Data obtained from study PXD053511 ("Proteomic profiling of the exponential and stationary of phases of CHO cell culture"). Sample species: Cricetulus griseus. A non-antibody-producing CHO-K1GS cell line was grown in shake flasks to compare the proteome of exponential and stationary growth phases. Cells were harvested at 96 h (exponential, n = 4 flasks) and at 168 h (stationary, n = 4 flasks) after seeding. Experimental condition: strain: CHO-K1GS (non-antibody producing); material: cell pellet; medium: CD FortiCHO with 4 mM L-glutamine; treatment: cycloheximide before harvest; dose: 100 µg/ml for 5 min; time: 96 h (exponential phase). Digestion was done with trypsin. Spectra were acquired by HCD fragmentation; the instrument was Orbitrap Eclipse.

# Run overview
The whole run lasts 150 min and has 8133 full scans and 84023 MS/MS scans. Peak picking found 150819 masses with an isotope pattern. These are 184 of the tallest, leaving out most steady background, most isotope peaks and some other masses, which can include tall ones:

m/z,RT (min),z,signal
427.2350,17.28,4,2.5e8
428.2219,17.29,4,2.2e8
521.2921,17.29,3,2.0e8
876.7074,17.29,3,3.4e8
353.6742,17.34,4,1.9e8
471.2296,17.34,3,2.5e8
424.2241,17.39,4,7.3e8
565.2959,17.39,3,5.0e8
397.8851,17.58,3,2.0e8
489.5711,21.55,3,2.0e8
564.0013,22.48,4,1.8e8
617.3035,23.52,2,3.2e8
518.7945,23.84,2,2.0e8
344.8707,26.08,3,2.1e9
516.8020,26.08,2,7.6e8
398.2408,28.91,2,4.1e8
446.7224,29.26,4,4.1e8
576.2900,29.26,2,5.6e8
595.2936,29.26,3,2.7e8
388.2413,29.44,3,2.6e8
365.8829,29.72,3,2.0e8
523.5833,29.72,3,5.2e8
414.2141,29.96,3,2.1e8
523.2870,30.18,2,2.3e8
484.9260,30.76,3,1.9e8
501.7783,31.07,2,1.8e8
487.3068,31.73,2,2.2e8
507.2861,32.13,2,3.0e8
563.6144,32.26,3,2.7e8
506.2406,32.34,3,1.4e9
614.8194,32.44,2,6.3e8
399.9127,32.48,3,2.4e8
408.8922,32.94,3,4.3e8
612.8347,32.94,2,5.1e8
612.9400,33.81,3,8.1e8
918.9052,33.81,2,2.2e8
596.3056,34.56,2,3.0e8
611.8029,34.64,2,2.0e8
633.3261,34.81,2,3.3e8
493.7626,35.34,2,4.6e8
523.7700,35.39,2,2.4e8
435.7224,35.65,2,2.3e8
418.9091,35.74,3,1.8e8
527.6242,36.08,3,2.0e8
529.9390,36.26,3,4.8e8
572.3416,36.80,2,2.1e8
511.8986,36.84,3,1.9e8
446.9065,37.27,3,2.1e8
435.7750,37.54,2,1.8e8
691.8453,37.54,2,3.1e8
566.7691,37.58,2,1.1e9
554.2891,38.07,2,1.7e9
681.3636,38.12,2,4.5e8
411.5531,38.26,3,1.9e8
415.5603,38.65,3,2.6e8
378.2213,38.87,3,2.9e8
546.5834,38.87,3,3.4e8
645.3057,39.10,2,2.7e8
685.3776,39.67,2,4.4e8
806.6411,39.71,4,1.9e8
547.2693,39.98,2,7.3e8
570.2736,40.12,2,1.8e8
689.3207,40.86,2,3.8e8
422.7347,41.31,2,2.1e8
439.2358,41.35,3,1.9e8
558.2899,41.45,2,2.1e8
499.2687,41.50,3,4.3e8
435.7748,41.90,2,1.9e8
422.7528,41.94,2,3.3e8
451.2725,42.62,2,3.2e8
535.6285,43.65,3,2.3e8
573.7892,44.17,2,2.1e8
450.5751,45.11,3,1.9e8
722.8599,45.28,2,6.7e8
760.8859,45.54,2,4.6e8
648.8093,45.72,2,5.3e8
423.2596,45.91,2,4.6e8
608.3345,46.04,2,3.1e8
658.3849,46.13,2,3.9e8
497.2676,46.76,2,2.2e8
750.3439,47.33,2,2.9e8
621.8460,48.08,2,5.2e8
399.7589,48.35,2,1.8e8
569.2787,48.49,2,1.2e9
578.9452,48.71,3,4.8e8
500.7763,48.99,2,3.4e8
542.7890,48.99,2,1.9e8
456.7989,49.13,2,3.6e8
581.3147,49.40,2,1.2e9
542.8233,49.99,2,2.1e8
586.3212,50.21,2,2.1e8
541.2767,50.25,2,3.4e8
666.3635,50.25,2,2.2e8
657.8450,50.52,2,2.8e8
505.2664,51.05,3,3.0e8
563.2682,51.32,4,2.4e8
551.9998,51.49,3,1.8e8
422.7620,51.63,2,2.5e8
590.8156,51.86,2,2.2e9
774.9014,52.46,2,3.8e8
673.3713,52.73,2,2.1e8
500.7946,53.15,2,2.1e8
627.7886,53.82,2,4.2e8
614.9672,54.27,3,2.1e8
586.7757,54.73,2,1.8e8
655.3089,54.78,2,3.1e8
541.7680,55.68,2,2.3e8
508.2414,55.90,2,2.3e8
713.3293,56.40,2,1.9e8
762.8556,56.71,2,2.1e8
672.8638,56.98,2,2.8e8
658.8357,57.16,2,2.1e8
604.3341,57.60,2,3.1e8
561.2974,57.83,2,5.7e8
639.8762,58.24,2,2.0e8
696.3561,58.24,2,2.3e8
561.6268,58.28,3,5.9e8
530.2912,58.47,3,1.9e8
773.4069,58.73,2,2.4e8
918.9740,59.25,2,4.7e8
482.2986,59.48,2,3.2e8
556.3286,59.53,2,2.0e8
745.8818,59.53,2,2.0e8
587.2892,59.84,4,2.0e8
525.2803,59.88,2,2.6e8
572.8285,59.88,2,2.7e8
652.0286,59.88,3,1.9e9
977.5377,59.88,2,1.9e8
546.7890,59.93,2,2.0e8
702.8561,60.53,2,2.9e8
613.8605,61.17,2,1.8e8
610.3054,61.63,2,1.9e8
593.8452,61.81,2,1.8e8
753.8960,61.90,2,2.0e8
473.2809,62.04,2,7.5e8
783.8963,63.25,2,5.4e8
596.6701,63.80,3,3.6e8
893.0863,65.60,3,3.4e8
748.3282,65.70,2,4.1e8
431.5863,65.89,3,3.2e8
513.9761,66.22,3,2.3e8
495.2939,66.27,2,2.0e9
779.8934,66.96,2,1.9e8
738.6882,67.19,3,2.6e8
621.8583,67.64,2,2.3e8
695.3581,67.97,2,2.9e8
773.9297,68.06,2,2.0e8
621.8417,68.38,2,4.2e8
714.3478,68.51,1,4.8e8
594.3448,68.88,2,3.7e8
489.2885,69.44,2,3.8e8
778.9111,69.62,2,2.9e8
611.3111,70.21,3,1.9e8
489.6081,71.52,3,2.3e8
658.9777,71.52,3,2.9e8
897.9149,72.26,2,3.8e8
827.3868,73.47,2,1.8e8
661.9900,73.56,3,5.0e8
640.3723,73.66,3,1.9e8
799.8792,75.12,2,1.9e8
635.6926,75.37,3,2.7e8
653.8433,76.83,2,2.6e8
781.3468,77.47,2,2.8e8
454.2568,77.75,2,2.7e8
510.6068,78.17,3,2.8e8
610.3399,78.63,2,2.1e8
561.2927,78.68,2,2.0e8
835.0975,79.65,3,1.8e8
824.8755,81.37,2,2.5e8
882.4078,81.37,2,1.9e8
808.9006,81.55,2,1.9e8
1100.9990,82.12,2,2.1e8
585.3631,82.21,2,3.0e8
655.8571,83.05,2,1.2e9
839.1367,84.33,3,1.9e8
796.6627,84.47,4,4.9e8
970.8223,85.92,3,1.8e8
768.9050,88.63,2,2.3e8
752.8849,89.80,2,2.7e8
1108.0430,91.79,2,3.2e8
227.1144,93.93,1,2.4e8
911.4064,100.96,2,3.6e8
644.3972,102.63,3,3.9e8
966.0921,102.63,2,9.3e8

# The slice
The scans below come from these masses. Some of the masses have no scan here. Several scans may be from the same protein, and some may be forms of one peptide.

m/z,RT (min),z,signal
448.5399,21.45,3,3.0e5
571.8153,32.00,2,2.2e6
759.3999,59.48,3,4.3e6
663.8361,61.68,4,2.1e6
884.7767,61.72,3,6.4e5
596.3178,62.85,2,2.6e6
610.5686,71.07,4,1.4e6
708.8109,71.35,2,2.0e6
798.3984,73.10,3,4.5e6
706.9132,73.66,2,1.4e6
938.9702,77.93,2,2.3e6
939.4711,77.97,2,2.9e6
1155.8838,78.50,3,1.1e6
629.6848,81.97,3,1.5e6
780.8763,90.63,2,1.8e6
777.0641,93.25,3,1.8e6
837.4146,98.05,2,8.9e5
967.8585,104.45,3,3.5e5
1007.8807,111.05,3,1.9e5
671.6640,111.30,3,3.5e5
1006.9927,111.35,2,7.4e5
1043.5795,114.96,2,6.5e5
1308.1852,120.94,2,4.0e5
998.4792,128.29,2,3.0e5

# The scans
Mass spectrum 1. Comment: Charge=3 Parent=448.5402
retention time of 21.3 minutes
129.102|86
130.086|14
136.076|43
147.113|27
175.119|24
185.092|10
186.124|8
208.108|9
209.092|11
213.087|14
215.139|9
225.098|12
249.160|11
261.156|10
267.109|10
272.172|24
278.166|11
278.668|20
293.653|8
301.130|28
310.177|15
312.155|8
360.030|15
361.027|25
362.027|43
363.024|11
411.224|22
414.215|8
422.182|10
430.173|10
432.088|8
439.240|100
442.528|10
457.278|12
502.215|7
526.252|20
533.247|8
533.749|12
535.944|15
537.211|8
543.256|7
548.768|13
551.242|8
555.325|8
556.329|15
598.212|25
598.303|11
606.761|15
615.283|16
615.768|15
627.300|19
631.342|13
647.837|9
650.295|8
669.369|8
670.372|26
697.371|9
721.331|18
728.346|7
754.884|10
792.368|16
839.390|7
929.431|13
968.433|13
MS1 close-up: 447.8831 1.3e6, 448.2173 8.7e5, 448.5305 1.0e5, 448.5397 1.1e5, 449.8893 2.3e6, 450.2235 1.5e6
Peak annotations: 175.119: y1 +R, 422.182: y3 +C(+57.02)S, 537.211: y4 +D, 650.295: y5 +L, 721.331: y6 +A, 792.368: y7 +A, 929.431: y8 +H, 551.242: y10^2+ +GD, 615.768: y11^2+ +E, 606.761: y11-18^2+, 215.139: a2
Candidate: IEGDHAALDC(+57.02)SR [high]

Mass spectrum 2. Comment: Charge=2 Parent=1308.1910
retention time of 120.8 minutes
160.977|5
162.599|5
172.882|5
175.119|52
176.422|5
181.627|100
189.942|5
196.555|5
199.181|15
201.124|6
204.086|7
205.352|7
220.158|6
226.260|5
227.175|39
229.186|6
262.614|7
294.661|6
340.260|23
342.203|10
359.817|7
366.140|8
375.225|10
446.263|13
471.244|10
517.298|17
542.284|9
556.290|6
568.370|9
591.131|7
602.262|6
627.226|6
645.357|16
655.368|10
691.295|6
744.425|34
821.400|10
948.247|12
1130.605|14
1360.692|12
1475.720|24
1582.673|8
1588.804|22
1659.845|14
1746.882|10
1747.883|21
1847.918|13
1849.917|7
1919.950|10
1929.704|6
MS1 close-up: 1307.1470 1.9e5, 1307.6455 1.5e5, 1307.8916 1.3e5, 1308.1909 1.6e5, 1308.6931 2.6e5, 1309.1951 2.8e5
Peak annotations: 375.225: y3 +LDK, 446.263: y4 +A, 517.298: y5 +A, 645.357: y6 +Q, 744.425: y7 +V, 1130.605: y11, 1360.692: y13 +TE, 1475.720: y14 +D, 1588.804: y15 +L, 1659.845: y16 +A, 1746.882: y17 +S, 1847.918: y18 +T, 227.175: b2 +IL, 340.260: b3 +L, 568.370: b5 +LD, 199.181: a2, 342.203: LLD internal, 471.244: LLDE internal, 1747.883: y17 isotope
Candidate: ILLLDEATSALDTESEAVVQAALDK [very high]

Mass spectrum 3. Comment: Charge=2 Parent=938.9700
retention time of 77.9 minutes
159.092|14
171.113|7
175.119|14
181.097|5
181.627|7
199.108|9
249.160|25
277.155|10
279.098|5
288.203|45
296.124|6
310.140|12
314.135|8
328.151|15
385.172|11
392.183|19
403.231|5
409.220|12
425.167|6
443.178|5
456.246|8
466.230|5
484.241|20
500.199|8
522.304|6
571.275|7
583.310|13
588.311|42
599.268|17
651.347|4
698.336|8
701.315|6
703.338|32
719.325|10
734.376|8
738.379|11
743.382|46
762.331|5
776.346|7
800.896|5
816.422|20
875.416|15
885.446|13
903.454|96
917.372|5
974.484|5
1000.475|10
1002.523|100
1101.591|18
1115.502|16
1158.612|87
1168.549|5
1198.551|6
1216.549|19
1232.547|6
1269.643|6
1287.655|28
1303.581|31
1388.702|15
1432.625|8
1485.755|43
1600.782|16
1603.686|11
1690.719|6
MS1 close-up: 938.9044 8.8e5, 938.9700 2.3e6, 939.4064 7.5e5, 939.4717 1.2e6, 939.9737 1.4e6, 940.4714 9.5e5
Peak annotations: 175.119: y1 +R, 288.203: y2 +I, 403.231: y3 +D, 588.311: y5 +GQ, 703.338: y6 +D, 816.422: y7 +I, 903.454: y8 +S, 1002.523: y9 +V, 1101.591: y10 +V, 1158.612: y11 +G, 1287.655: y12 +E, 1388.702: y13 +T, 1485.755: y14 +P, 743.382: y14^2+, 1600.782: y15 +D, 800.896: y15^2+, 277.155: b2 +LY, 392.183: b3 +D, 719.325: b6 +PTE, 776.346: b7 +G, 875.416: b8 +V, 974.484: b9 +V, 885.446: y8-18, 1269.643: y12-18, 734.376: y14-18^2+, 701.315: b6-18, 249.160: a2, 171.113: PT-28 internal, 181.097: PT-18 internal, 199.108: PT internal, 279.098: YD internal, 296.124: DPT-18 internal, 310.140: PTE-18 internal, 314.135: DPT internal, 328.151: PTE internal, 385.172: PTEG internal, 443.178: DPTE internal, 484.241: PTEGV internal, 583.310: PTEGVV internal
Candidate: LYDPTEGVVSIDGQDIR [very high]
Likely co-fragmented peptide: WSGNESTDDFSELSFR/2 at m/z 938.90, with 409.220: y3, 522.304: y4, 651.347: y5, 738.379: y6, 1000.475: y8, 1115.502: y9, 1216.549: y10, 1303.581: y11, 1432.625: y12, 1603.686: y14, 1690.719: y15

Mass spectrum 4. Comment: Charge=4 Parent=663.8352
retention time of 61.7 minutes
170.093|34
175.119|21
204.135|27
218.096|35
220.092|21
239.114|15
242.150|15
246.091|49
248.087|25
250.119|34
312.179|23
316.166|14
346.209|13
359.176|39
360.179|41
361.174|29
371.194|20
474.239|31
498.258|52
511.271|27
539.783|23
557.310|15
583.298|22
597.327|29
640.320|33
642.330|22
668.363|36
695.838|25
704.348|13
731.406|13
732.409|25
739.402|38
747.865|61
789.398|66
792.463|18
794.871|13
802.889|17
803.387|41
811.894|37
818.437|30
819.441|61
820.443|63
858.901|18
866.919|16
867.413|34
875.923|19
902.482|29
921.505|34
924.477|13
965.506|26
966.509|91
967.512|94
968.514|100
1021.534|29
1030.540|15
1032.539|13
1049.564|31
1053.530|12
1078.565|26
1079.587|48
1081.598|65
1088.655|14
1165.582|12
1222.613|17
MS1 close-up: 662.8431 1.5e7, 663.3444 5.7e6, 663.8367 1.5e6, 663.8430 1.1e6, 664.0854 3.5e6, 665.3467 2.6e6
Peak annotations: 175.119: y1 +R, 312.179: y2 +H, 498.258: y3 +W, 597.327: y4 +V, 668.363: y5 +A, 739.402: y6 +A, 924.477: y8 +GQ, 1021.534: y9 +P, 511.271: y9^2+, 1078.565: y10 +G, 539.783: y10^2+, 1165.582: y11 +S, 583.298: y11^2+, 640.320: y12^2+ +N, 704.348: y13^2+ +Q, 747.865: y14^2+ +S, 811.894: y15^2+ +Q, 875.923: y16^2+ +Q, 474.239: b4, 642.330: b6 +PA, 789.398: b7 +F, 902.482: b8 +L, 1030.540: b9 +Q, 695.838: y13-17^2+, 802.889: y15-18^2+, 803.387: y15-17^2+, 866.919: y16-18^2+, 867.413: y16-17^2+, 242.150: LQ internal, 316.166: PAF internal, 557.310: PAFLQ internal
Candidate: MKDVPAFLQQSQNSGPGQAAVWHR [very high]
Likely co-fragmented peptide: NMLFSGTNIAAGK/2 at m/z 662.34, with 204.135: y2, 246.091: b2, 346.209: y4, 359.176: b3, 731.406: y8, 818.437: y9, 965.506: y10

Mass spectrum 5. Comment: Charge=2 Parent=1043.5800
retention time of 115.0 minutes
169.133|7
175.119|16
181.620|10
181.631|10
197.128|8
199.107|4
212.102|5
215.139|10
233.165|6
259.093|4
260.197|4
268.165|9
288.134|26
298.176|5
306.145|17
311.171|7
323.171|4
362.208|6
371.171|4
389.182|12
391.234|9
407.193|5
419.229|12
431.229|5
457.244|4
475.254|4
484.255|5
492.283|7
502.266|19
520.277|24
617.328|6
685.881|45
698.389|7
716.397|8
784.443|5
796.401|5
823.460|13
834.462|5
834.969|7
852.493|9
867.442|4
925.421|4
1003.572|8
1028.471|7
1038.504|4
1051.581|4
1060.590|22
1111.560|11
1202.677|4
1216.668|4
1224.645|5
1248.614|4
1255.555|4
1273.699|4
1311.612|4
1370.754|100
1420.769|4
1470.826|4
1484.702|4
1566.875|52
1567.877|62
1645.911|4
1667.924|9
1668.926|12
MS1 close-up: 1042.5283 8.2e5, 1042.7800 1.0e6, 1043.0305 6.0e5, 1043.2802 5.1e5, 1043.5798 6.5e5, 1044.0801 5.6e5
Peak annotations: 260.197: y2 +LK, 1003.572: y9, 1060.590: y10 +G, 1273.699: y13 +GGV, 1370.754: y14 +P, 685.881: y14^2+, 1566.875: y16 +PV, 1667.924: y17 +T, 834.462: y17^2+, 306.145: b3 +ASF, 419.229: b4 +I, 520.277: b5 +T, 617.328: b6 +P, 716.397: b7 +V, 288.134: b3-18, 502.266: b5-18, 698.389: b7-18, 391.234: a4, 492.283: a5, 169.133: PV-28 internal, 197.128: PV internal, 199.107: TP internal, 212.102: PGG internal, 215.139: IT internal, 298.176: TPV internal, 311.171: VPGG internal, 362.208: FIT internal, 834.969: y17^2+ isotope, 1567.877: y16 isotope, 1668.926: y17 isotope
Candidate: ASFITPVPGGVGPMTVAMLLK [very high]

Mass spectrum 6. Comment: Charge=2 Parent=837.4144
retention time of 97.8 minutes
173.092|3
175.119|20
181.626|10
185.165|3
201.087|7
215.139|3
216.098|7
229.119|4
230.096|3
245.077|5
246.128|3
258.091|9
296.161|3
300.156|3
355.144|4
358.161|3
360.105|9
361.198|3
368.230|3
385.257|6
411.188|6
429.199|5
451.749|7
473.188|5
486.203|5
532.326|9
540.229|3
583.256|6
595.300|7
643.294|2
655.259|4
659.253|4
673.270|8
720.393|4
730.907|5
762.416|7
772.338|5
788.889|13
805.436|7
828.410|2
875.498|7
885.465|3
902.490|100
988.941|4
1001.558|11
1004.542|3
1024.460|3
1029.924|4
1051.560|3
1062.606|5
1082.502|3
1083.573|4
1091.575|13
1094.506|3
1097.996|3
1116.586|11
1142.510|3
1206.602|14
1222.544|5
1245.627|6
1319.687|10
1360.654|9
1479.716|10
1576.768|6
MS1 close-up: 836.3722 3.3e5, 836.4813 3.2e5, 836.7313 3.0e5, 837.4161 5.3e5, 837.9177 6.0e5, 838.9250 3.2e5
Peak annotations: 175.119: y1 +R, 361.198: y2 +W, 595.300: y4 +SF, 805.436: y6 +PI, 902.490: y7 +P, 451.749: y7^2+, 1001.558: y8 +V, 1116.586: y9 +D, 1245.627: y10 +E, 1360.654: y11 +D, 201.087: b2 +EA, 429.199: b4 +LD, 673.270: b6 +ED, 772.338: b7 +V, 885.465: y7-17, 296.161: b3-18, 411.188: b4-18, 540.229: b5-18, 655.259: b6-18, 173.092: a2, 828.410: precursor-18^2+, 229.119: LD internal, 245.077: DE internal, 300.156: ALD internal, 358.161: LDE internal, 360.105: DED internal, 473.188: LDED internal
Candidate: EALDEDVPPISFWR [very high]

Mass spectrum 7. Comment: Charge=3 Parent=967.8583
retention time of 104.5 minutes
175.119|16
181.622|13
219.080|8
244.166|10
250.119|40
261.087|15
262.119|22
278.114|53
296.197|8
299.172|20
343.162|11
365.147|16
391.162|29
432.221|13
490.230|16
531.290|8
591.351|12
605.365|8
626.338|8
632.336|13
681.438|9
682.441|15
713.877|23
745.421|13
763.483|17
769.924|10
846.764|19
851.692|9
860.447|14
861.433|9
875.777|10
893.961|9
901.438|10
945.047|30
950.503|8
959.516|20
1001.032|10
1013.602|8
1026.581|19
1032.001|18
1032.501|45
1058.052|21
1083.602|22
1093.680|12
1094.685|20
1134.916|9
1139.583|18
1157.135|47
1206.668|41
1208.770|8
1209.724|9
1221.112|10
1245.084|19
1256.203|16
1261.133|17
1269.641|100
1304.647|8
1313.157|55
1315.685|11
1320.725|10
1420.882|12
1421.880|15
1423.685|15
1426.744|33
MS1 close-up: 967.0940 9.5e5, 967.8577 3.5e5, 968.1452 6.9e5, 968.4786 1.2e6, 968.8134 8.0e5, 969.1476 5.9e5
Peak annotations: 1013.602: y9, 1209.724: y11 +PV, 605.365: y11^2+, 945.047: y17^2+, 1026.581: y18^2+ +Y, 1083.602: y19^2+ +N, 1157.135: y20^2+ +F, 1206.668: y21^2+ +V, 1256.203: y22^2+ +V, 1320.725: y23^2+ +E, 262.119: b2 +FN, 391.162: b3 +E, 490.230: b4 +V, 299.172: LQG internal, 343.162: NEV internal
Candidate: FNEVVFNYPTRPDIPVLQGLNLEVK [high]
Likely co-fragmented peptide: NYSPYYNTIDDLKDQIVDLTVGNNK/3 at m/z 968.15, with 278.114: b2, 365.147: b3, 432.221: y4, 531.290: y5, 632.336: y6, 745.421: y7, 860.447: y8, 959.516: y9, 1315.685: y12

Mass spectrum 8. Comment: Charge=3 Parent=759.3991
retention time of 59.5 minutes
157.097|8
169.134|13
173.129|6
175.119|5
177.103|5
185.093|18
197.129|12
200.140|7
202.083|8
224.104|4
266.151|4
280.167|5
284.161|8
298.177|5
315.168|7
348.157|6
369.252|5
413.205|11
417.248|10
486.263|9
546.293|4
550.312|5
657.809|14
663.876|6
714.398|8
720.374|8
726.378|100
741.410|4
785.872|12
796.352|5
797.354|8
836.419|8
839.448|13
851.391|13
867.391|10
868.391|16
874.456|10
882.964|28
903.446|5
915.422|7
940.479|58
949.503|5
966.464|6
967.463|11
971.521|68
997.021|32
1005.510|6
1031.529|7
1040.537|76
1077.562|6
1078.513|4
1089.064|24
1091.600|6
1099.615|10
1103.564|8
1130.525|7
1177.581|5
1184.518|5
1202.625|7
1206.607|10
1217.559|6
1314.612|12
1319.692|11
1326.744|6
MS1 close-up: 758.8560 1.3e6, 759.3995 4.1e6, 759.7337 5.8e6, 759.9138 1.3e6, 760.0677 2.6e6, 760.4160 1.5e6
Peak annotations: 417.248: y4, 546.293: y5 +E, 971.521: y9, 486.263: y9^2+, 1099.615: y10 +K, 550.312: y10^2+, 1326.744: y13 +GGL, 663.876: y13^2+, 714.398: y14^2+ +T, 839.448: y16^2+ +YS, 882.964: y17^2+ +S, 940.479: y18^2+ +D, 997.021: y19^2+ +I, 1040.537: y20^2+ +S, 1089.064: y21^2+ +P, 726.378: y21^3+, 197.129: b2 +VP, 284.161: b3 +S, 1177.581: b12, 1031.529: y20-18^2+, 266.151: b3-18, 169.134: a2, 157.097: PS-28 internal, 185.093: PS internal, 280.167: PSI-18 internal, 298.177: PSI internal, 413.205: PSID internal
Candidate: VPSIDSYSTGGLKPNTLEGNVK [very high]
Likely co-fragmented peptide: AKLEQLFQDEVAK/2 at m/z 759.91, with 200.140: b2, 836.419: y7, 949.503: y8, 1077.562: y9, 1206.607: y10, 1319.692: y11

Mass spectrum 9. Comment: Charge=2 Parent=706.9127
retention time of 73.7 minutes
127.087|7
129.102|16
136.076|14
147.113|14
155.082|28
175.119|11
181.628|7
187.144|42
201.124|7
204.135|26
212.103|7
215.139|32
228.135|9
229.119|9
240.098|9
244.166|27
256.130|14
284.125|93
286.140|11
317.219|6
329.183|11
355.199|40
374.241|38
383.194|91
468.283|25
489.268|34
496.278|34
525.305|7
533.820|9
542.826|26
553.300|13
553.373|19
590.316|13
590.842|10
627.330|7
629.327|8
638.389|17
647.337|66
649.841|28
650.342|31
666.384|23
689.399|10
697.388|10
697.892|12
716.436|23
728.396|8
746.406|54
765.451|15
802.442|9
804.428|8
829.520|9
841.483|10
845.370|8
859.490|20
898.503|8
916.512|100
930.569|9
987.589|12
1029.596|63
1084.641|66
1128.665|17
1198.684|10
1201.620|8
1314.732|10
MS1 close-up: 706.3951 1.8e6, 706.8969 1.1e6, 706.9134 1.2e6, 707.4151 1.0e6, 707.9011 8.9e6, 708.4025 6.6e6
Peak annotations: 147.113: y1 +K, 244.166: y2 +P, 553.373: y5 +PVL, 716.436: y6 +Y, 829.520: y7 +I, 930.569: y8 +T, 987.589: y9 +G, 1084.641: y10 +P, 542.826: y10^2+, 1198.684: y11 +N, 215.139: b2 +TL, 329.183: b3 +N, 697.388: b7, 129.102: y1-18, 533.820: y10-18^2+, 590.842: y11-18^2+, 187.144: a2, 256.130: PGT internal, 629.327: PGTIYP internal, 136.076: immonium Y
Candidate: TLNPGTIYPVLPK [very high]

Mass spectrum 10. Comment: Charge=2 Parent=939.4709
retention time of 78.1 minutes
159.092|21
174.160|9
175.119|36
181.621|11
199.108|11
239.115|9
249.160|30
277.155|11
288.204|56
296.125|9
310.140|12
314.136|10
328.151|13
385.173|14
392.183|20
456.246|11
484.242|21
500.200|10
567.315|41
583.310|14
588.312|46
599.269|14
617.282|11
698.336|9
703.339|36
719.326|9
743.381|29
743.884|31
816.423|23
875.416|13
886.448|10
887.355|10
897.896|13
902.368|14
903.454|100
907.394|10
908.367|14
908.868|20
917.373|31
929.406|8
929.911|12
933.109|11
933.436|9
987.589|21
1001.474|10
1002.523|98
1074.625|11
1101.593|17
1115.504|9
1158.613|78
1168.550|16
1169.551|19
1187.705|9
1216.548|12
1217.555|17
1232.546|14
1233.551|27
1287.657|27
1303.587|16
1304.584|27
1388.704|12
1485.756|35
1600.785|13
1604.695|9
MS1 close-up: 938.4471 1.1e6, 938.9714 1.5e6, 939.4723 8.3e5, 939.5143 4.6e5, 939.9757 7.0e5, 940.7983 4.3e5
Peak annotations: 175.119: y1 +R, 288.204: y2 +I, 588.312: y5 +GQD, 703.339: y6 +D, 816.423: y7 +I, 903.454: y8 +S, 1002.523: y9 +V, 1101.593: y10 +V, 1158.613: y11 +G, 1287.657: y12 +E, 1388.704: y13 +T, 1485.756: y14 +P, 743.381: y14^2+, 1600.785: y15 +D, 277.155: b2 +LY, 392.183: b3 +D, 719.326: b6 +PTE, 875.416: b8 +GV, 249.160: a2, 199.108: PT internal, 296.125: DPT-18 internal, 310.140: PTE-18 internal, 314.136: DPT internal, 328.151: PTE internal, 385.173: PTEG internal, 484.242: PTEGV internal, 583.310: PTEGVV internal, 743.884: y14^2+ isotope
Candidate: LYDPTEGVVSIDGQDIR picked at isotope +1 [very high]

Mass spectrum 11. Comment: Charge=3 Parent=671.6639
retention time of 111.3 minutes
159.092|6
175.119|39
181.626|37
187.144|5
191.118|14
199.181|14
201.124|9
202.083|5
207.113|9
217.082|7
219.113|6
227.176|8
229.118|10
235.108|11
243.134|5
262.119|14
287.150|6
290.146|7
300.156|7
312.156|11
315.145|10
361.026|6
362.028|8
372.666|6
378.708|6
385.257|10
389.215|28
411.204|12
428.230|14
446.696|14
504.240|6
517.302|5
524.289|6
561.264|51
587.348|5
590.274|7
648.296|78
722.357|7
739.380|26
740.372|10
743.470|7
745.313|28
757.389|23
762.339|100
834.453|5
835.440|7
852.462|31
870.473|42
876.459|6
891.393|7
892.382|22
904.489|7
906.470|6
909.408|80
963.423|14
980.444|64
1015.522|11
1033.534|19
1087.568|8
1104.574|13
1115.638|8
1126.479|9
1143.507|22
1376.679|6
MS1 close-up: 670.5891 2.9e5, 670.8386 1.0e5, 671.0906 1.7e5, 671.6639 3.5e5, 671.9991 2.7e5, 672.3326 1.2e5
Peak annotations: 175.119: y1 +R, 290.146: y2 +D, 389.215: y3 +V, 504.240: y4 +D, 561.264: y5 +G, 648.296: y6 +S, 762.339: y7 +N, 909.408: y8 +F, 980.444: y9 +A, 1143.507: y10 +Y, 315.145: b2 +QW, 428.230: b3 +L, 757.389: b6 +IDT, 870.473: b7 +L, 1033.534: b8 +Y, 1104.574: b9 +A, 745.313: y7-17, 372.666: y7-18^2+, 891.393: y8-18, 892.382: y8-17, 446.696: y8-17^2+, 963.423: y9-17, 1126.479: y10-17, 411.204: b3-17, 524.289: b4-17, 739.380: b6-18, 852.462: b7-18, 1015.522: b8-18, 287.150: a2, 191.118: AF-28 internal, 199.181: LI-28 internal, 201.124: ID-28 internal, 202.083: NS internal, 207.113: YA-28 internal, 217.082: DT internal, 219.113: AF internal, 227.176: LI internal, 229.118: ID internal, 235.108: YA internal, 262.119: FN internal, 159.092: immonium W
Candidate: QWLIDTLYAFNSGDVDR [very high]

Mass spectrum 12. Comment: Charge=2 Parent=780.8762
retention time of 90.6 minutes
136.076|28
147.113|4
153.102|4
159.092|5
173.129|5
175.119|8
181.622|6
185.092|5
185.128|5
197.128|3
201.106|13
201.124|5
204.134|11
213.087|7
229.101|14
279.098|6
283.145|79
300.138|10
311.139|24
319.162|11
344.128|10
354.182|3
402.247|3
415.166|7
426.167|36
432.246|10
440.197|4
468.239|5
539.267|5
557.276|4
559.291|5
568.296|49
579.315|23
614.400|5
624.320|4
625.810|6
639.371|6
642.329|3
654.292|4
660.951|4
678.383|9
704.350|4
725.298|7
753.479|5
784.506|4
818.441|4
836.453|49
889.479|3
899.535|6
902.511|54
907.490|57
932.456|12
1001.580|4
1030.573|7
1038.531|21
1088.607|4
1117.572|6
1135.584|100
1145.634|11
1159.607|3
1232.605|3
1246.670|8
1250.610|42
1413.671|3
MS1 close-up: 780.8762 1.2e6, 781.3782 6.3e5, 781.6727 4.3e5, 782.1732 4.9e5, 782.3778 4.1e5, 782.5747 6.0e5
Peak annotations: 147.113: y1 +K, 204.134: y2 +G, 319.162: y3 +D, 432.246: y4 +L, 579.315: y5 +F, 678.383: y6 +V, 836.453: y8 +GT, 907.490: y9 +A, 1038.531: y10 +M, 1135.584: y11 +P, 568.296: y11^2+, 1250.610: y12 +D, 625.810: y12^2+, 1413.671: y13 +Y, 311.139: b2 +FY, 426.167: b3 +D, 725.298: b6 +PMA, 818.441: y8-18, 889.479: y9-18, 1117.572: y11-18, 559.291: y11-18^2+, 1232.605: y12-18, 283.145: a2, 185.092: DP-28 internal, 201.106: PM-28 internal, 213.087: DP internal, 229.101: PM internal, 279.098: YD internal, 300.138: PMA internal, 344.128: DPM internal, 415.166: DPMA internal, 557.276: PMAGTV internal, 136.076: immonium Y
Candidate: FYDPMAGTVFLDGK [very high]
Likely co-fragmented peptide: SLNSEMDGILVNLR/2 at m/z 780.91, with 175.119: y1, 201.124: b2, 402.247: y3, 614.400: y5, 784.506: y7, 899.535: y8, 1030.573: y9

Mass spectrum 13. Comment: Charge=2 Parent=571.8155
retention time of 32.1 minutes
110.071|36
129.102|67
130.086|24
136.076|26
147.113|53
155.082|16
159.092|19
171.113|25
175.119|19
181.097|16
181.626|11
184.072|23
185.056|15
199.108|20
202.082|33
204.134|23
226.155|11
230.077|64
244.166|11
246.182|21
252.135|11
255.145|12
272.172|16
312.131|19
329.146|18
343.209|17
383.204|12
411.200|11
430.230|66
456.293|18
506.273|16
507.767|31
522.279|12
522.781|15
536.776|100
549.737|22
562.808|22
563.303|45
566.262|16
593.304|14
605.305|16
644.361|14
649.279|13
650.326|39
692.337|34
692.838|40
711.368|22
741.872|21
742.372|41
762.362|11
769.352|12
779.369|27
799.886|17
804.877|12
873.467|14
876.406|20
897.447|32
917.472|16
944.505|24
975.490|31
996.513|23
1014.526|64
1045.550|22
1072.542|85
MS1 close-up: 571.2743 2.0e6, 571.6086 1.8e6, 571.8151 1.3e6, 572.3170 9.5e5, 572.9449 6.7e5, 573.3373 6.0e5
Peak annotations: 147.113: y1 +K, 246.182: y2 +V, 917.472: y7, 1014.526: y8 +P, 507.767: y8^2+, 226.155: b2 +KP, 711.368: b6, 897.447: b7 +W, 996.513: b8 +V, 129.102: y1-18, 130.086: y1-17, 562.808: precursor-18^2+, 563.303: precursor-17^2+, 769.352: PENELW internal, 159.092: immonium W
Candidate: KPENELWVK [very high]
Likely co-fragmented peptide: NDVSSHPPVEGSYAPR/3 at m/z 571.27, with 175.119: y1, 230.077: b2, 272.172: y2, 329.146: b3, 343.209: y3, 506.273: y4, 593.304: y5, 650.326: y6, 779.369: y7, 975.490: y9, 1072.542: y10

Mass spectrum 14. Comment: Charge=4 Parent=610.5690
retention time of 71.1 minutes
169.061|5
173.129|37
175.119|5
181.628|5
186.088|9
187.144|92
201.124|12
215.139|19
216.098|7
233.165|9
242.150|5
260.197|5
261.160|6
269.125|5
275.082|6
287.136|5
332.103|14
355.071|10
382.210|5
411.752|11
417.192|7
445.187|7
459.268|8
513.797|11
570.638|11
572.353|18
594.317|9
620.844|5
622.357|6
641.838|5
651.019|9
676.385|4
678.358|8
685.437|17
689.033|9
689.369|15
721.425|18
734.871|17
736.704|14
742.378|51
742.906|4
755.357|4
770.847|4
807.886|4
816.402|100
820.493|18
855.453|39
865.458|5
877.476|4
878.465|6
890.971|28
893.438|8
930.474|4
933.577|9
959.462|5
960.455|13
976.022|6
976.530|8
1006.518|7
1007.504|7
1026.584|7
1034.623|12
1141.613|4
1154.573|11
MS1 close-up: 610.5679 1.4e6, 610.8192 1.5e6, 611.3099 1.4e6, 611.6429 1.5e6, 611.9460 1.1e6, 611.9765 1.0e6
Peak annotations: 175.119: y1 +R, 459.268: y4 +NIG, 572.353: y5 +I, 685.437: y6 +I, 411.752: y7^2+ +H, 1026.584: y9 +GF, 513.797: y9^2+, 1141.613: y10 +D, 620.844: y11^2+ +V, 678.358: y12^2+ +D, 855.453: y15^2+ +PEK, 570.638: y15^3+, 890.971: y16^2+ +A, 594.317: y16^3+, 976.022: y18^2+ +GI, 651.019: y18^3+, 689.033: y19^3+ +N, 742.378: y20^3+ +C(+57.02), 215.139: b2 +TI, 736.704: b20^3+, 187.144: a2, 242.150: GIA internal, 275.082: C(+57.02)N internal, 332.103: C(+57.02)NG internal, 445.187: IC(+57.02)NG internal, 689.369: y19^3+ isotope, 976.530: y18^2+ isotope
Candidate: TIC(+57.02)NGIAPEKDVDGFHIINIGR [very high]

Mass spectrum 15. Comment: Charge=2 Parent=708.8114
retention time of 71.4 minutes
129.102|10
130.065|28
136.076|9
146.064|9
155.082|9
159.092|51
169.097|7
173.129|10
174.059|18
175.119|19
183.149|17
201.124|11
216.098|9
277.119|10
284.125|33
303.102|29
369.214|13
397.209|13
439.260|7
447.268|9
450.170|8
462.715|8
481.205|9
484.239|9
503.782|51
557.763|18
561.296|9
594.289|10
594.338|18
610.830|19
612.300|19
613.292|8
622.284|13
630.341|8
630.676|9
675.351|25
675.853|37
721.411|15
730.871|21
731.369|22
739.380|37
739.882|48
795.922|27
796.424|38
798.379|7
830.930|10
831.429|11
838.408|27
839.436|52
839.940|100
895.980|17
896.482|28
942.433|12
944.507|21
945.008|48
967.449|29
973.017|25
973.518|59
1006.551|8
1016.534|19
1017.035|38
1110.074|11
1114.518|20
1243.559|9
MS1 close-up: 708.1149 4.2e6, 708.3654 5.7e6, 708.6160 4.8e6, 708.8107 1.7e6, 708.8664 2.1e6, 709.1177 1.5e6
Peak annotations: 447.268: y4, 594.338: y5 +F, 838.408: y7 +ED, 967.449: y8 +E, 1114.518: y9 +F, 557.763: y9^2+, 1243.559: y10 +E, 622.284: y10^2+, 174.059: b1 +(+42.01)-M, 303.102: b2 +E, 450.170: b3 +F, 129.102: y1-18, 146.064: a1
Candidate: (+42.01)-MEFEEDFSGRK [very high]
Likely co-fragmented peptide: PADISQWSGPLSLQEVDERPQHALR/4 at m/z 708.11, with 169.097: b2, 175.119: y1, 284.125: b3, 397.209: b4, 484.239: b5, 612.300: b6, 721.411: y6, 798.379: b7, 942.433: b9, 1006.551: y8

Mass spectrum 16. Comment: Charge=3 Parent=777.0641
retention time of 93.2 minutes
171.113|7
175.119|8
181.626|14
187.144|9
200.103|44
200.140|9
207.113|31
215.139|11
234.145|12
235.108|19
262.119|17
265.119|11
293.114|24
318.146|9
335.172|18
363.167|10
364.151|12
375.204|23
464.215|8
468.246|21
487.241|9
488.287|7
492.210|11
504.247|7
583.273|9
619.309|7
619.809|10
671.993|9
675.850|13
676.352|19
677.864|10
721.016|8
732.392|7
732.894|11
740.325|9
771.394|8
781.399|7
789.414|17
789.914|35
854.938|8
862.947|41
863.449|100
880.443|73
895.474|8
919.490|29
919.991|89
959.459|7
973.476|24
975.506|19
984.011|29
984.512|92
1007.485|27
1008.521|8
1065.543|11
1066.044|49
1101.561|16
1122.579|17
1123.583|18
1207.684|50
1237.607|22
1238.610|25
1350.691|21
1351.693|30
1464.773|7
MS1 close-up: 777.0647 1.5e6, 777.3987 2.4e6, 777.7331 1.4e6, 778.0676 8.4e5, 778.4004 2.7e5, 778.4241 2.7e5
Peak annotations: 234.145: y2 +SK, 468.246: y4 +SF, 583.273: y5 +D, 880.443: y8 +PSI, 1122.579: y10 +NK, 1237.607: y11 +D, 619.309: y11^2+, 1350.691: y12 +I, 675.850: y12^2+, 732.392: y13^2+ +I, 789.414: y14^2+ +N, 862.947: y15^2+ +F, 919.490: y16^2+ +I, 984.011: y17^2+ +E, 1065.543: y18^2+ +Y, 200.103: b3 +GAA, 363.167: b4 +Y, 492.210: b5 +E, 975.506: y17-17^2+, 335.172: a4, 464.215: a5, 771.394: precursor-17^3+, 364.151: AYE internal, 375.204: IFN internal, 488.287: IFNI internal, 504.247: EIFN internal, 619.809: y11^2+ isotope, 676.352: y12^2+ isotope, 732.894: y13^2+ isotope, 1123.583: y10 isotope, 1238.610: y11 isotope, 1351.693: y12 isotope
Candidate: GAAYEIFNIIDNKPSIDSFSK [very high]

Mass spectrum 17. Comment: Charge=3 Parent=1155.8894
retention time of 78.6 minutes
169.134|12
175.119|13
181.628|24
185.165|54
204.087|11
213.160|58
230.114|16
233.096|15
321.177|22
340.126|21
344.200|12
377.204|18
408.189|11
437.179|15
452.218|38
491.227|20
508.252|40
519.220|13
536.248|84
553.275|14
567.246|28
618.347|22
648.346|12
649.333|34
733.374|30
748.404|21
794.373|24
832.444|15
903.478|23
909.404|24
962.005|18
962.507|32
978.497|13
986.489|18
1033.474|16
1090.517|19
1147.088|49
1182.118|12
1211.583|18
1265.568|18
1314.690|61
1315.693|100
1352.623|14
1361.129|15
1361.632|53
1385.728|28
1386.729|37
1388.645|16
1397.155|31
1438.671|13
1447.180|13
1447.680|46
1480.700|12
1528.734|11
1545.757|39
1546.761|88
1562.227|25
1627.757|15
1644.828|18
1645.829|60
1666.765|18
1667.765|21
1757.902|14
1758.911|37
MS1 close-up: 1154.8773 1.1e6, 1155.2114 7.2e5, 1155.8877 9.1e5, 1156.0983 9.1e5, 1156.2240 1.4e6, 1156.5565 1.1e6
Peak annotations: 321.177: y3 +SSK, 452.218: y4 +M, 567.246: y5 +D, 794.373: y7 +NL, 909.404: y8 +D, 1265.568: y11 +NEI, 1480.700: y13 +SK, 1666.765: y15 +GE, 1033.474: y19^2+, 1361.129: y25^2+, 1447.180: y27^2+ +TA, 213.160: b2 +LV, 344.200: b3 +M, 1352.623: y25-17^2+, 1438.671: y27-17^2+, 1667.765: y31-18^2+, 185.165: a2, 230.114: TAG internal
Candidate: LVMTQTAGNEIELGNEVGESKNEIDNLDMSSK [high]

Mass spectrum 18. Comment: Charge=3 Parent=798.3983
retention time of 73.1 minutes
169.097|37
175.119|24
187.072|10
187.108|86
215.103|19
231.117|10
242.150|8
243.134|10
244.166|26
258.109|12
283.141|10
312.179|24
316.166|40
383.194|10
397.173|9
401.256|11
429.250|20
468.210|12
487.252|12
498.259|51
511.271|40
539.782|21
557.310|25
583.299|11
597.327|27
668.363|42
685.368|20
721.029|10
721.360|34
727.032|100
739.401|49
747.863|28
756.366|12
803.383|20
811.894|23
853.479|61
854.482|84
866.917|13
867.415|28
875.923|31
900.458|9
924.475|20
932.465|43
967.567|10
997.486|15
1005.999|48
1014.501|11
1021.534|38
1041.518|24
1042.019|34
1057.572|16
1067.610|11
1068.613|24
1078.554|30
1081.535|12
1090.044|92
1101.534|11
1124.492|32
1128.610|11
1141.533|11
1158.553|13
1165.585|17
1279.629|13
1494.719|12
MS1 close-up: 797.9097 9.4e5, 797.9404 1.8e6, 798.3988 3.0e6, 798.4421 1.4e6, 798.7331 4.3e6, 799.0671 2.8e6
Against scan 4, this peptide measures about 259.14 Da lighter. Recurring here: that scan's y9^2+, y10, y10^2+, y11, y11^2+, y14^2+, y15^2+ and y16^2+. Shifted by that mass: scan 4's b4 to 215.103 (b2 here), b6 to 383.194 (b4 here).
Peak annotations: 175.119: y1 +R, 312.179: y2 +H, 498.259: y3 +W, 597.327: y4 +V, 668.363: y5 +A, 739.401: y6 +A, 924.475: y8 +GQ, 1021.534: y9 +P, 511.271: y9^2+, 1078.554: y10 +G, 539.782: y10^2+, 1165.585: y11 +S, 583.299: y11^2+, 1279.629: y12 +N, 1494.719: y14 +SQ, 747.863: y14^2+, 811.894: y15^2+ +Q, 875.923: y16^2+ +Q, 932.465: y17^2+ +L, 1005.999: y18^2+ +F, 1041.518: y19^2+ +A, 1090.044: y20^2+ +P, 727.032: y20^3+, 215.103: b2 +DV, 383.194: b4 +PA, 803.383: y15-17^2+, 866.917: y16-18^2+, 867.415: y16-17^2+, 997.486: y18-17^2+, 1081.535: y20-17^2+, 187.108: a2, 169.097: PA internal, 242.150: LQ internal, 283.141: PGQ internal, 316.166: PAF internal, 429.250: PAFL internal, 557.310: PAFLQ internal, 685.368: PAFLQQ internal, 1042.019: y19^2+ isotope
Candidate: DVPAFLQQSQNSGPGQAAVWHR [very high]

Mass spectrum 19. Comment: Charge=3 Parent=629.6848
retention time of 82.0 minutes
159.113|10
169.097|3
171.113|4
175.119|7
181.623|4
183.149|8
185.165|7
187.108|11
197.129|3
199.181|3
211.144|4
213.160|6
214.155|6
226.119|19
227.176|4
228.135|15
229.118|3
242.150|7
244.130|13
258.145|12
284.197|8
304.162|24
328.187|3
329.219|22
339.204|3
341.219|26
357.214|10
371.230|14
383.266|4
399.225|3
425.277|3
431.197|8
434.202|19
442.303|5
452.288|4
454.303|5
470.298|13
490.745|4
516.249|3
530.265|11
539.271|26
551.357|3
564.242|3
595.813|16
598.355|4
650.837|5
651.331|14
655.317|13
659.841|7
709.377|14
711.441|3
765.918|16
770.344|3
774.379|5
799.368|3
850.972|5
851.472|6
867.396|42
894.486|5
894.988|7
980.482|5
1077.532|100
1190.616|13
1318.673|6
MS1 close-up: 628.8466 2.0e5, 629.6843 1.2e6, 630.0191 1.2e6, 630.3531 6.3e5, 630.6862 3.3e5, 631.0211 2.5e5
Peak annotations: 175.119: y1 +R, 304.162: y2 +E, 655.317: y5 +HVD, 770.344: y6 +D, 867.396: y7 +P, 434.202: y7^2+, 980.482: y8 +L, 490.745: y8^2+, 1077.532: y9 +P, 539.271: y9^2+, 1190.616: y10 +L, 595.813: y10^2+, 1318.673: y11 +Q, 659.841: y11^2+, 709.377: y12^2+ +V, 765.918: y13^2+ +L, 850.972: y15^2+ +GI, 894.486: y16^2+ +S, 187.108: b2 +VS, 244.130: b3 +G, 357.214: b4 +I, 470.298: b5 +L, 530.265: y9-18^2+, 650.837: y11-18^2+, 651.331: y11-17^2+, 169.097: b2-18, 226.119: b3-18, 339.204: b4-18, 452.288: b5-18, 551.357: b6-18, 159.113: a2, 329.219: a4, 442.303: a5, 171.113: GI internal, 183.149: LP-28 internal, 185.165: LV-28 internal, 199.181: IL-28 internal, 211.144: LP internal, 213.160: LV internal, 214.155: QL-28 internal, 227.176: IL internal, 228.135: VQ internal, 242.150: QL internal, 258.145: SGI internal, 284.197: GIL internal, 341.219: LVQ internal, 371.230: SGIL internal, 383.266: GILV internal, 454.303: ILVQ internal, 564.242: PDHVD internal, 851.472: y15^2+ isotope, 894.988: y16^2+ isotope
Candidate: VSGILVQLPLPDHVDER [very high]

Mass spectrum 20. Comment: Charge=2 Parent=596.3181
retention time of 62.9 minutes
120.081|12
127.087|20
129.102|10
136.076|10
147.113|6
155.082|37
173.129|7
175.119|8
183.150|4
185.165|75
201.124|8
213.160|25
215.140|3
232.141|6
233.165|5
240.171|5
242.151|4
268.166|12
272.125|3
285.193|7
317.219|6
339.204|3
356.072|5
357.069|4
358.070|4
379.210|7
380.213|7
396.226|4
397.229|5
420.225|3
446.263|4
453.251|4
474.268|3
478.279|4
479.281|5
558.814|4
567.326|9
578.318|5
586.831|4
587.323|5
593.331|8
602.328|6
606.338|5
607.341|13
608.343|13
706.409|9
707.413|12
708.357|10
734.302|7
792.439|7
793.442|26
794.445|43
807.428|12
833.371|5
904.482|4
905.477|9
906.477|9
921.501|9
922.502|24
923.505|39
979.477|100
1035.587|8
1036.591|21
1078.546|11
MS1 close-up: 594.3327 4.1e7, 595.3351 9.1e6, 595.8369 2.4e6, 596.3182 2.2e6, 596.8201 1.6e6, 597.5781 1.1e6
Peak annotations: 147.113: y1 +K, 317.219: y3 +AV, 446.263: y4 +E, 593.331: y5 +F, 708.357: y6 +D, 807.428: y7 +V, 979.477: y9 +GD, 1078.546: y10 +V, 213.160: b2 +LV, 129.102: y1-18, 185.165: a2, 272.125: VGD internal, 120.081: immonium F
Candidate: LVGDVDFEAVK [very high]

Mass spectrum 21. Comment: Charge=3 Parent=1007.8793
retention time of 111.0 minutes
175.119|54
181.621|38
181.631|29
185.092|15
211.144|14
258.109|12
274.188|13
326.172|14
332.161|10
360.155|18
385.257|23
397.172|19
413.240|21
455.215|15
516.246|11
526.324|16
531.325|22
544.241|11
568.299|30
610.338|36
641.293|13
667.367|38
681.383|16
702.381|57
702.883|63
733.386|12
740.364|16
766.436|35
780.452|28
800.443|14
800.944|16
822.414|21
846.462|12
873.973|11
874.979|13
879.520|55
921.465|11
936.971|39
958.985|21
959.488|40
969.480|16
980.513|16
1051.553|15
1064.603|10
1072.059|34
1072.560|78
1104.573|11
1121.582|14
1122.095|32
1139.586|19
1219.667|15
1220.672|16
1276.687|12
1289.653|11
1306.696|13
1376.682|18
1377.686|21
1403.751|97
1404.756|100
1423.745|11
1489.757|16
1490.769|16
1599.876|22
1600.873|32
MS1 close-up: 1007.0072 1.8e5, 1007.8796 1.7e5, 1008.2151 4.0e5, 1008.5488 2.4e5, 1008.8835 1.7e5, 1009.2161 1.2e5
Peak annotations: 175.119: y1 +R, 274.188: y2 +V, 531.325: y4 +KE, 733.386: y6 +SD, 846.462: y7 +L, 1219.667: y10 +PYL, 610.338: y10^2+, 1306.696: y11 +S, 1403.751: y12 +P, 702.381: y12^2+, 1599.876: y14 +PV, 800.443: y14^2+, 873.973: y15^2+ +F, 1072.059: y19^2+, 1121.582: y20^2+ +V, 211.144: b2 +IP, 568.299: b5 +LDE, 681.383: b6 +L, 780.452: b7 +V, 879.520: b8 +V, 1600.873: b15-18, 185.092: PS internal, 326.172: PLD internal, 360.155: PDF internal, 397.172: PSPD internal, 455.215: PLDE internal, 544.241: PSPDF internal, 641.293: PSPDFP internal, 667.367: PLDELV internal, 702.883: y12^2+ isotope, 800.944: y14^2+ isotope, 1072.560: y19^2+ isotope, 1220.672: y10 isotope, 1404.756: y12 isotope
Candidate: IPLDELVVPSPDFPVPSPYLLSDKEVR [very high]
Likely co-fragmented peptide: GLIEIISNAAEYENIPIR/2 at m/z 1008.05, with 385.257: y3, 413.240: b4, 526.324: b5, 1104.573: y9, 1289.653: y11, 1376.682: y12, 1489.757: y13

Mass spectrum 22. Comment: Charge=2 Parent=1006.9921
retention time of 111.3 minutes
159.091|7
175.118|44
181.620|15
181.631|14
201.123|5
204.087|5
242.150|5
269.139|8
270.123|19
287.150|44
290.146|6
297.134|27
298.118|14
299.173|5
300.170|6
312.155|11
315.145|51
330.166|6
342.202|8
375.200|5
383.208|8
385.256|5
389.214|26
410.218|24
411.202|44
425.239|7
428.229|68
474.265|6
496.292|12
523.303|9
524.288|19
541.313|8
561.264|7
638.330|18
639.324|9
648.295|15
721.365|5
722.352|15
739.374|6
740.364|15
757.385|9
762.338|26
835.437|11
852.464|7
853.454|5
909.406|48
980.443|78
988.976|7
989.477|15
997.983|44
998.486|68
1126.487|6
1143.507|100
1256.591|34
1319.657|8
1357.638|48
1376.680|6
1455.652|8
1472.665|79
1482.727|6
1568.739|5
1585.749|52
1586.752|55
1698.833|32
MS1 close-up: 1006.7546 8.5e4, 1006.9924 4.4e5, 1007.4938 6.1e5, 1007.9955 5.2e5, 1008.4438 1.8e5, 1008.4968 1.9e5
Same neutral mass as scan 11, in a different charge state and at about the same time. The peaks in common include that scan's y2, y3, y5, y6, y7, y8, y9 and y10.
Peak annotations: 175.118: y1 +R, 290.146: y2 +D, 389.214: y3 +V, 561.264: y5 +GD, 648.295: y6 +S, 762.338: y7 +N, 909.406: y8 +F, 980.443: y9 +A, 1143.507: y10 +Y, 1256.591: y11 +L, 1357.638: y12 +T, 1472.665: y13 +D, 1585.749: y14 +I, 1698.833: y15 +L, 315.145: b2 +QW, 428.229: b3 +L, 541.313: b4 +I, 757.385: b6 +DT, 1126.487: y10-17, 297.134: b2-18, 298.118: b2-17, 410.218: b3-18, 411.202: b3-17, 523.303: b4-18, 524.288: b4-17, 638.330: b5-18, 739.374: b6-18, 740.364: b6-17, 852.464: b7-18, 287.150: a2, 997.983: precursor-18^2+, 300.170: WL internal, 312.155: IDT-18 internal, 330.166: IDT internal, 342.202: LID internal, 159.091: immonium W, 998.486: precursor-18^2+ isotope, 1586.752: y14 isotope
Candidate: QWLIDTLYAFNSGDVDR [very high]

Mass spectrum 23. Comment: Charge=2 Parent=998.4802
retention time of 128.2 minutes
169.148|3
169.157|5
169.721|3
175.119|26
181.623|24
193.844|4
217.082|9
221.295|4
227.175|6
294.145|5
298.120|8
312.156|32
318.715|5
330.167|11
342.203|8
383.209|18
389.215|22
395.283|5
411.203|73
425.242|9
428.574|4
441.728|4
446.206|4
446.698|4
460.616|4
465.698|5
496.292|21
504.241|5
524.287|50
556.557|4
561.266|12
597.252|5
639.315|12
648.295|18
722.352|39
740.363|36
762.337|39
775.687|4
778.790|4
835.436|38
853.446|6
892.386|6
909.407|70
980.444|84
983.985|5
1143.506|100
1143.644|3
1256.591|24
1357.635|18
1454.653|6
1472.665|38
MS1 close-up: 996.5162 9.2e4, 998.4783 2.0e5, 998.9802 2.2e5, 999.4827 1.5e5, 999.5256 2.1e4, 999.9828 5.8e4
Against scan 22, this peptide measures about 17.02 Da lighter. Recurring here: scan 22's y6, y7, y8, y9, y10, y11, y12 and y13. Shifted by that mass: that scan's b2 to 298.120, b3 to 411.203, b4 to 524.287, b6 to 740.363.
Peak annotations: 175.119: y1 +R, 389.215: y3 +VD, 504.241: y4 +D, 561.266: y5 +G, 648.295: y6 +S, 762.337: y7 +N, 909.407: y8 +F, 980.444: y9 +A, 1143.506: y10 +Y, 1256.591: y11 +L, 1357.635: y12 +T, 1472.665: y13 +D, 298.120: b2 +(-17.03)-QW, 411.203: b3 +L, 524.287: b4 +I, 639.315: b5 +D, 740.363: b6 +T, 853.446: b7 +L, 892.386: y8-17, 446.206: y8-18^2+, 446.698: y8-17^2+, 1454.653: y13-18, 722.352: b6-18, 835.436: b7-18, 383.209: a3, 496.292: a4, 217.082: DT internal, 227.175: LI internal, 312.156: IDT-18 internal, 330.167: IDT internal, 342.203: LID internal
Candidate: (-17.03)-QWLIDTLYAFNSGDVDR [very high]

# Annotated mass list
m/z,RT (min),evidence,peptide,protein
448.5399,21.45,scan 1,IEGDHAALDC(+57.02)SR,Bend3
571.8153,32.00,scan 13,KPENELWVK,Tmlhe
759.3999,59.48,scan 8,VPSIDSYSTGGLKPNTLEGNVK,ABCB1
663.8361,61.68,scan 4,MKDVPAFLQQSQNSGPGQAAVWHR,Psmd13
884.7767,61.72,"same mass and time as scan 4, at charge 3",MKDVPAFLQQSQNSGPGQAAVWHR,Psmd13
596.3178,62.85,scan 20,LVGDVDFEAVK,Bifunctional methylenetetrahydrofolate dehydrogenase/cyclohydrolase (A0A061IPZ9)
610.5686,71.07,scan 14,TIC(+57.02)NGIAPEKDVDGFHIINIGR,Bifunctional methylenetetrahydrofolate dehydrogenase/cyclohydrolase (A0A061IPZ9)
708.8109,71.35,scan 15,(+42.01)-MEFEEDFSGRK,ABCB1
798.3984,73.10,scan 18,DVPAFLQQSQNSGPGQAAVWHR,Psmd13
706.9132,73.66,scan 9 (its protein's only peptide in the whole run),TLNPGTIYPVLPK,Slc5a6 (rests on one peptide)
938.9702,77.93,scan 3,LYDPTEGVVSIDGQDIR,ABCB1 (or a close relative)
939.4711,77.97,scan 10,LYDPTEGVVSIDGQDIR picked at isotope +1,ABCB1 (or a close relative)
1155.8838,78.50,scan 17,LVMTQTAGNEIELGNEVGESKNEIDNLDMSSK,ABCB1
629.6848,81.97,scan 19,VSGILVQLPLPDHVDER,Bifunctional methylenetetrahydrofolate dehydrogenase/cyclohydrolase (A0A061IPZ9)
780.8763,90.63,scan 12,FYDPMAGTVFLDGK,ABCB1 (or a close relative)
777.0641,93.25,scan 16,GAAYEIFNIIDNKPSIDSFSK,ABCB1
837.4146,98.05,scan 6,EALDEDVPPISFWR,ABCB1
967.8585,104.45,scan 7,FNEVVFNYPTRPDIPVLQGLNLEVK,ABCB1
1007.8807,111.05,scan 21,IPLDELVVPSPDFPVPSPYLLSDKEVR,Bend3
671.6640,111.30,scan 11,QWLIDTLYAFNSGDVDR,Psmd13
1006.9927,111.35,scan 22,QWLIDTLYAFNSGDVDR,Psmd13
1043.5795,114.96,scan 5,ASFITPVPGGVGPMTVAMLLK,Bifunctional methylenetetrahydrofolate dehydrogenase/cyclohydrolase (A0A061IPZ9)
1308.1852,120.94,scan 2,ILLLDEATSALDTESEAVVQAALDK,ABCB1 (or a close relative)
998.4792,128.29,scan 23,(-17.03)-QWLIDTLYAFNSGDVDR,Psmd13

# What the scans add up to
- Scans 1 and 21: 2 peptides of BEN domain containing 3 (Bend3, A0A061IEZ1). These scans cover residues 21-32 and 697-723 of its 824 residues.
- Scans 2, 3, 6, 7, 8, 10, 12, 15, 16 and 17: 9 peptides of ATP-dependent translocase ABCB1 (ABCB1, P21448). These scans cover residues 1-11, 357-377, 440-456, 548-572, 622-653, 683-696, 1012-1058 and 1083-1096 of its 1276 residues. 3 of the peptides could also come from a close relative.
- Scans 4, 11, 18, 22 and 23: 3 peptides of 26S proteasome non-ATPase regulatory subunit 13 (Psmd13, A0A098KXC9). These scans cover residues 1-24 and 231-247 of its 376 residues.
- Scans 5, 14, 19 and 20: 4 peptides of Bifunctional methylenetetrahydrofolate dehydrogenase/cyclohydrolase (H671_1g1359, A0A061IPZ9). These scans cover residues 131-169, 305-315 and 318-338 of its 349 residues.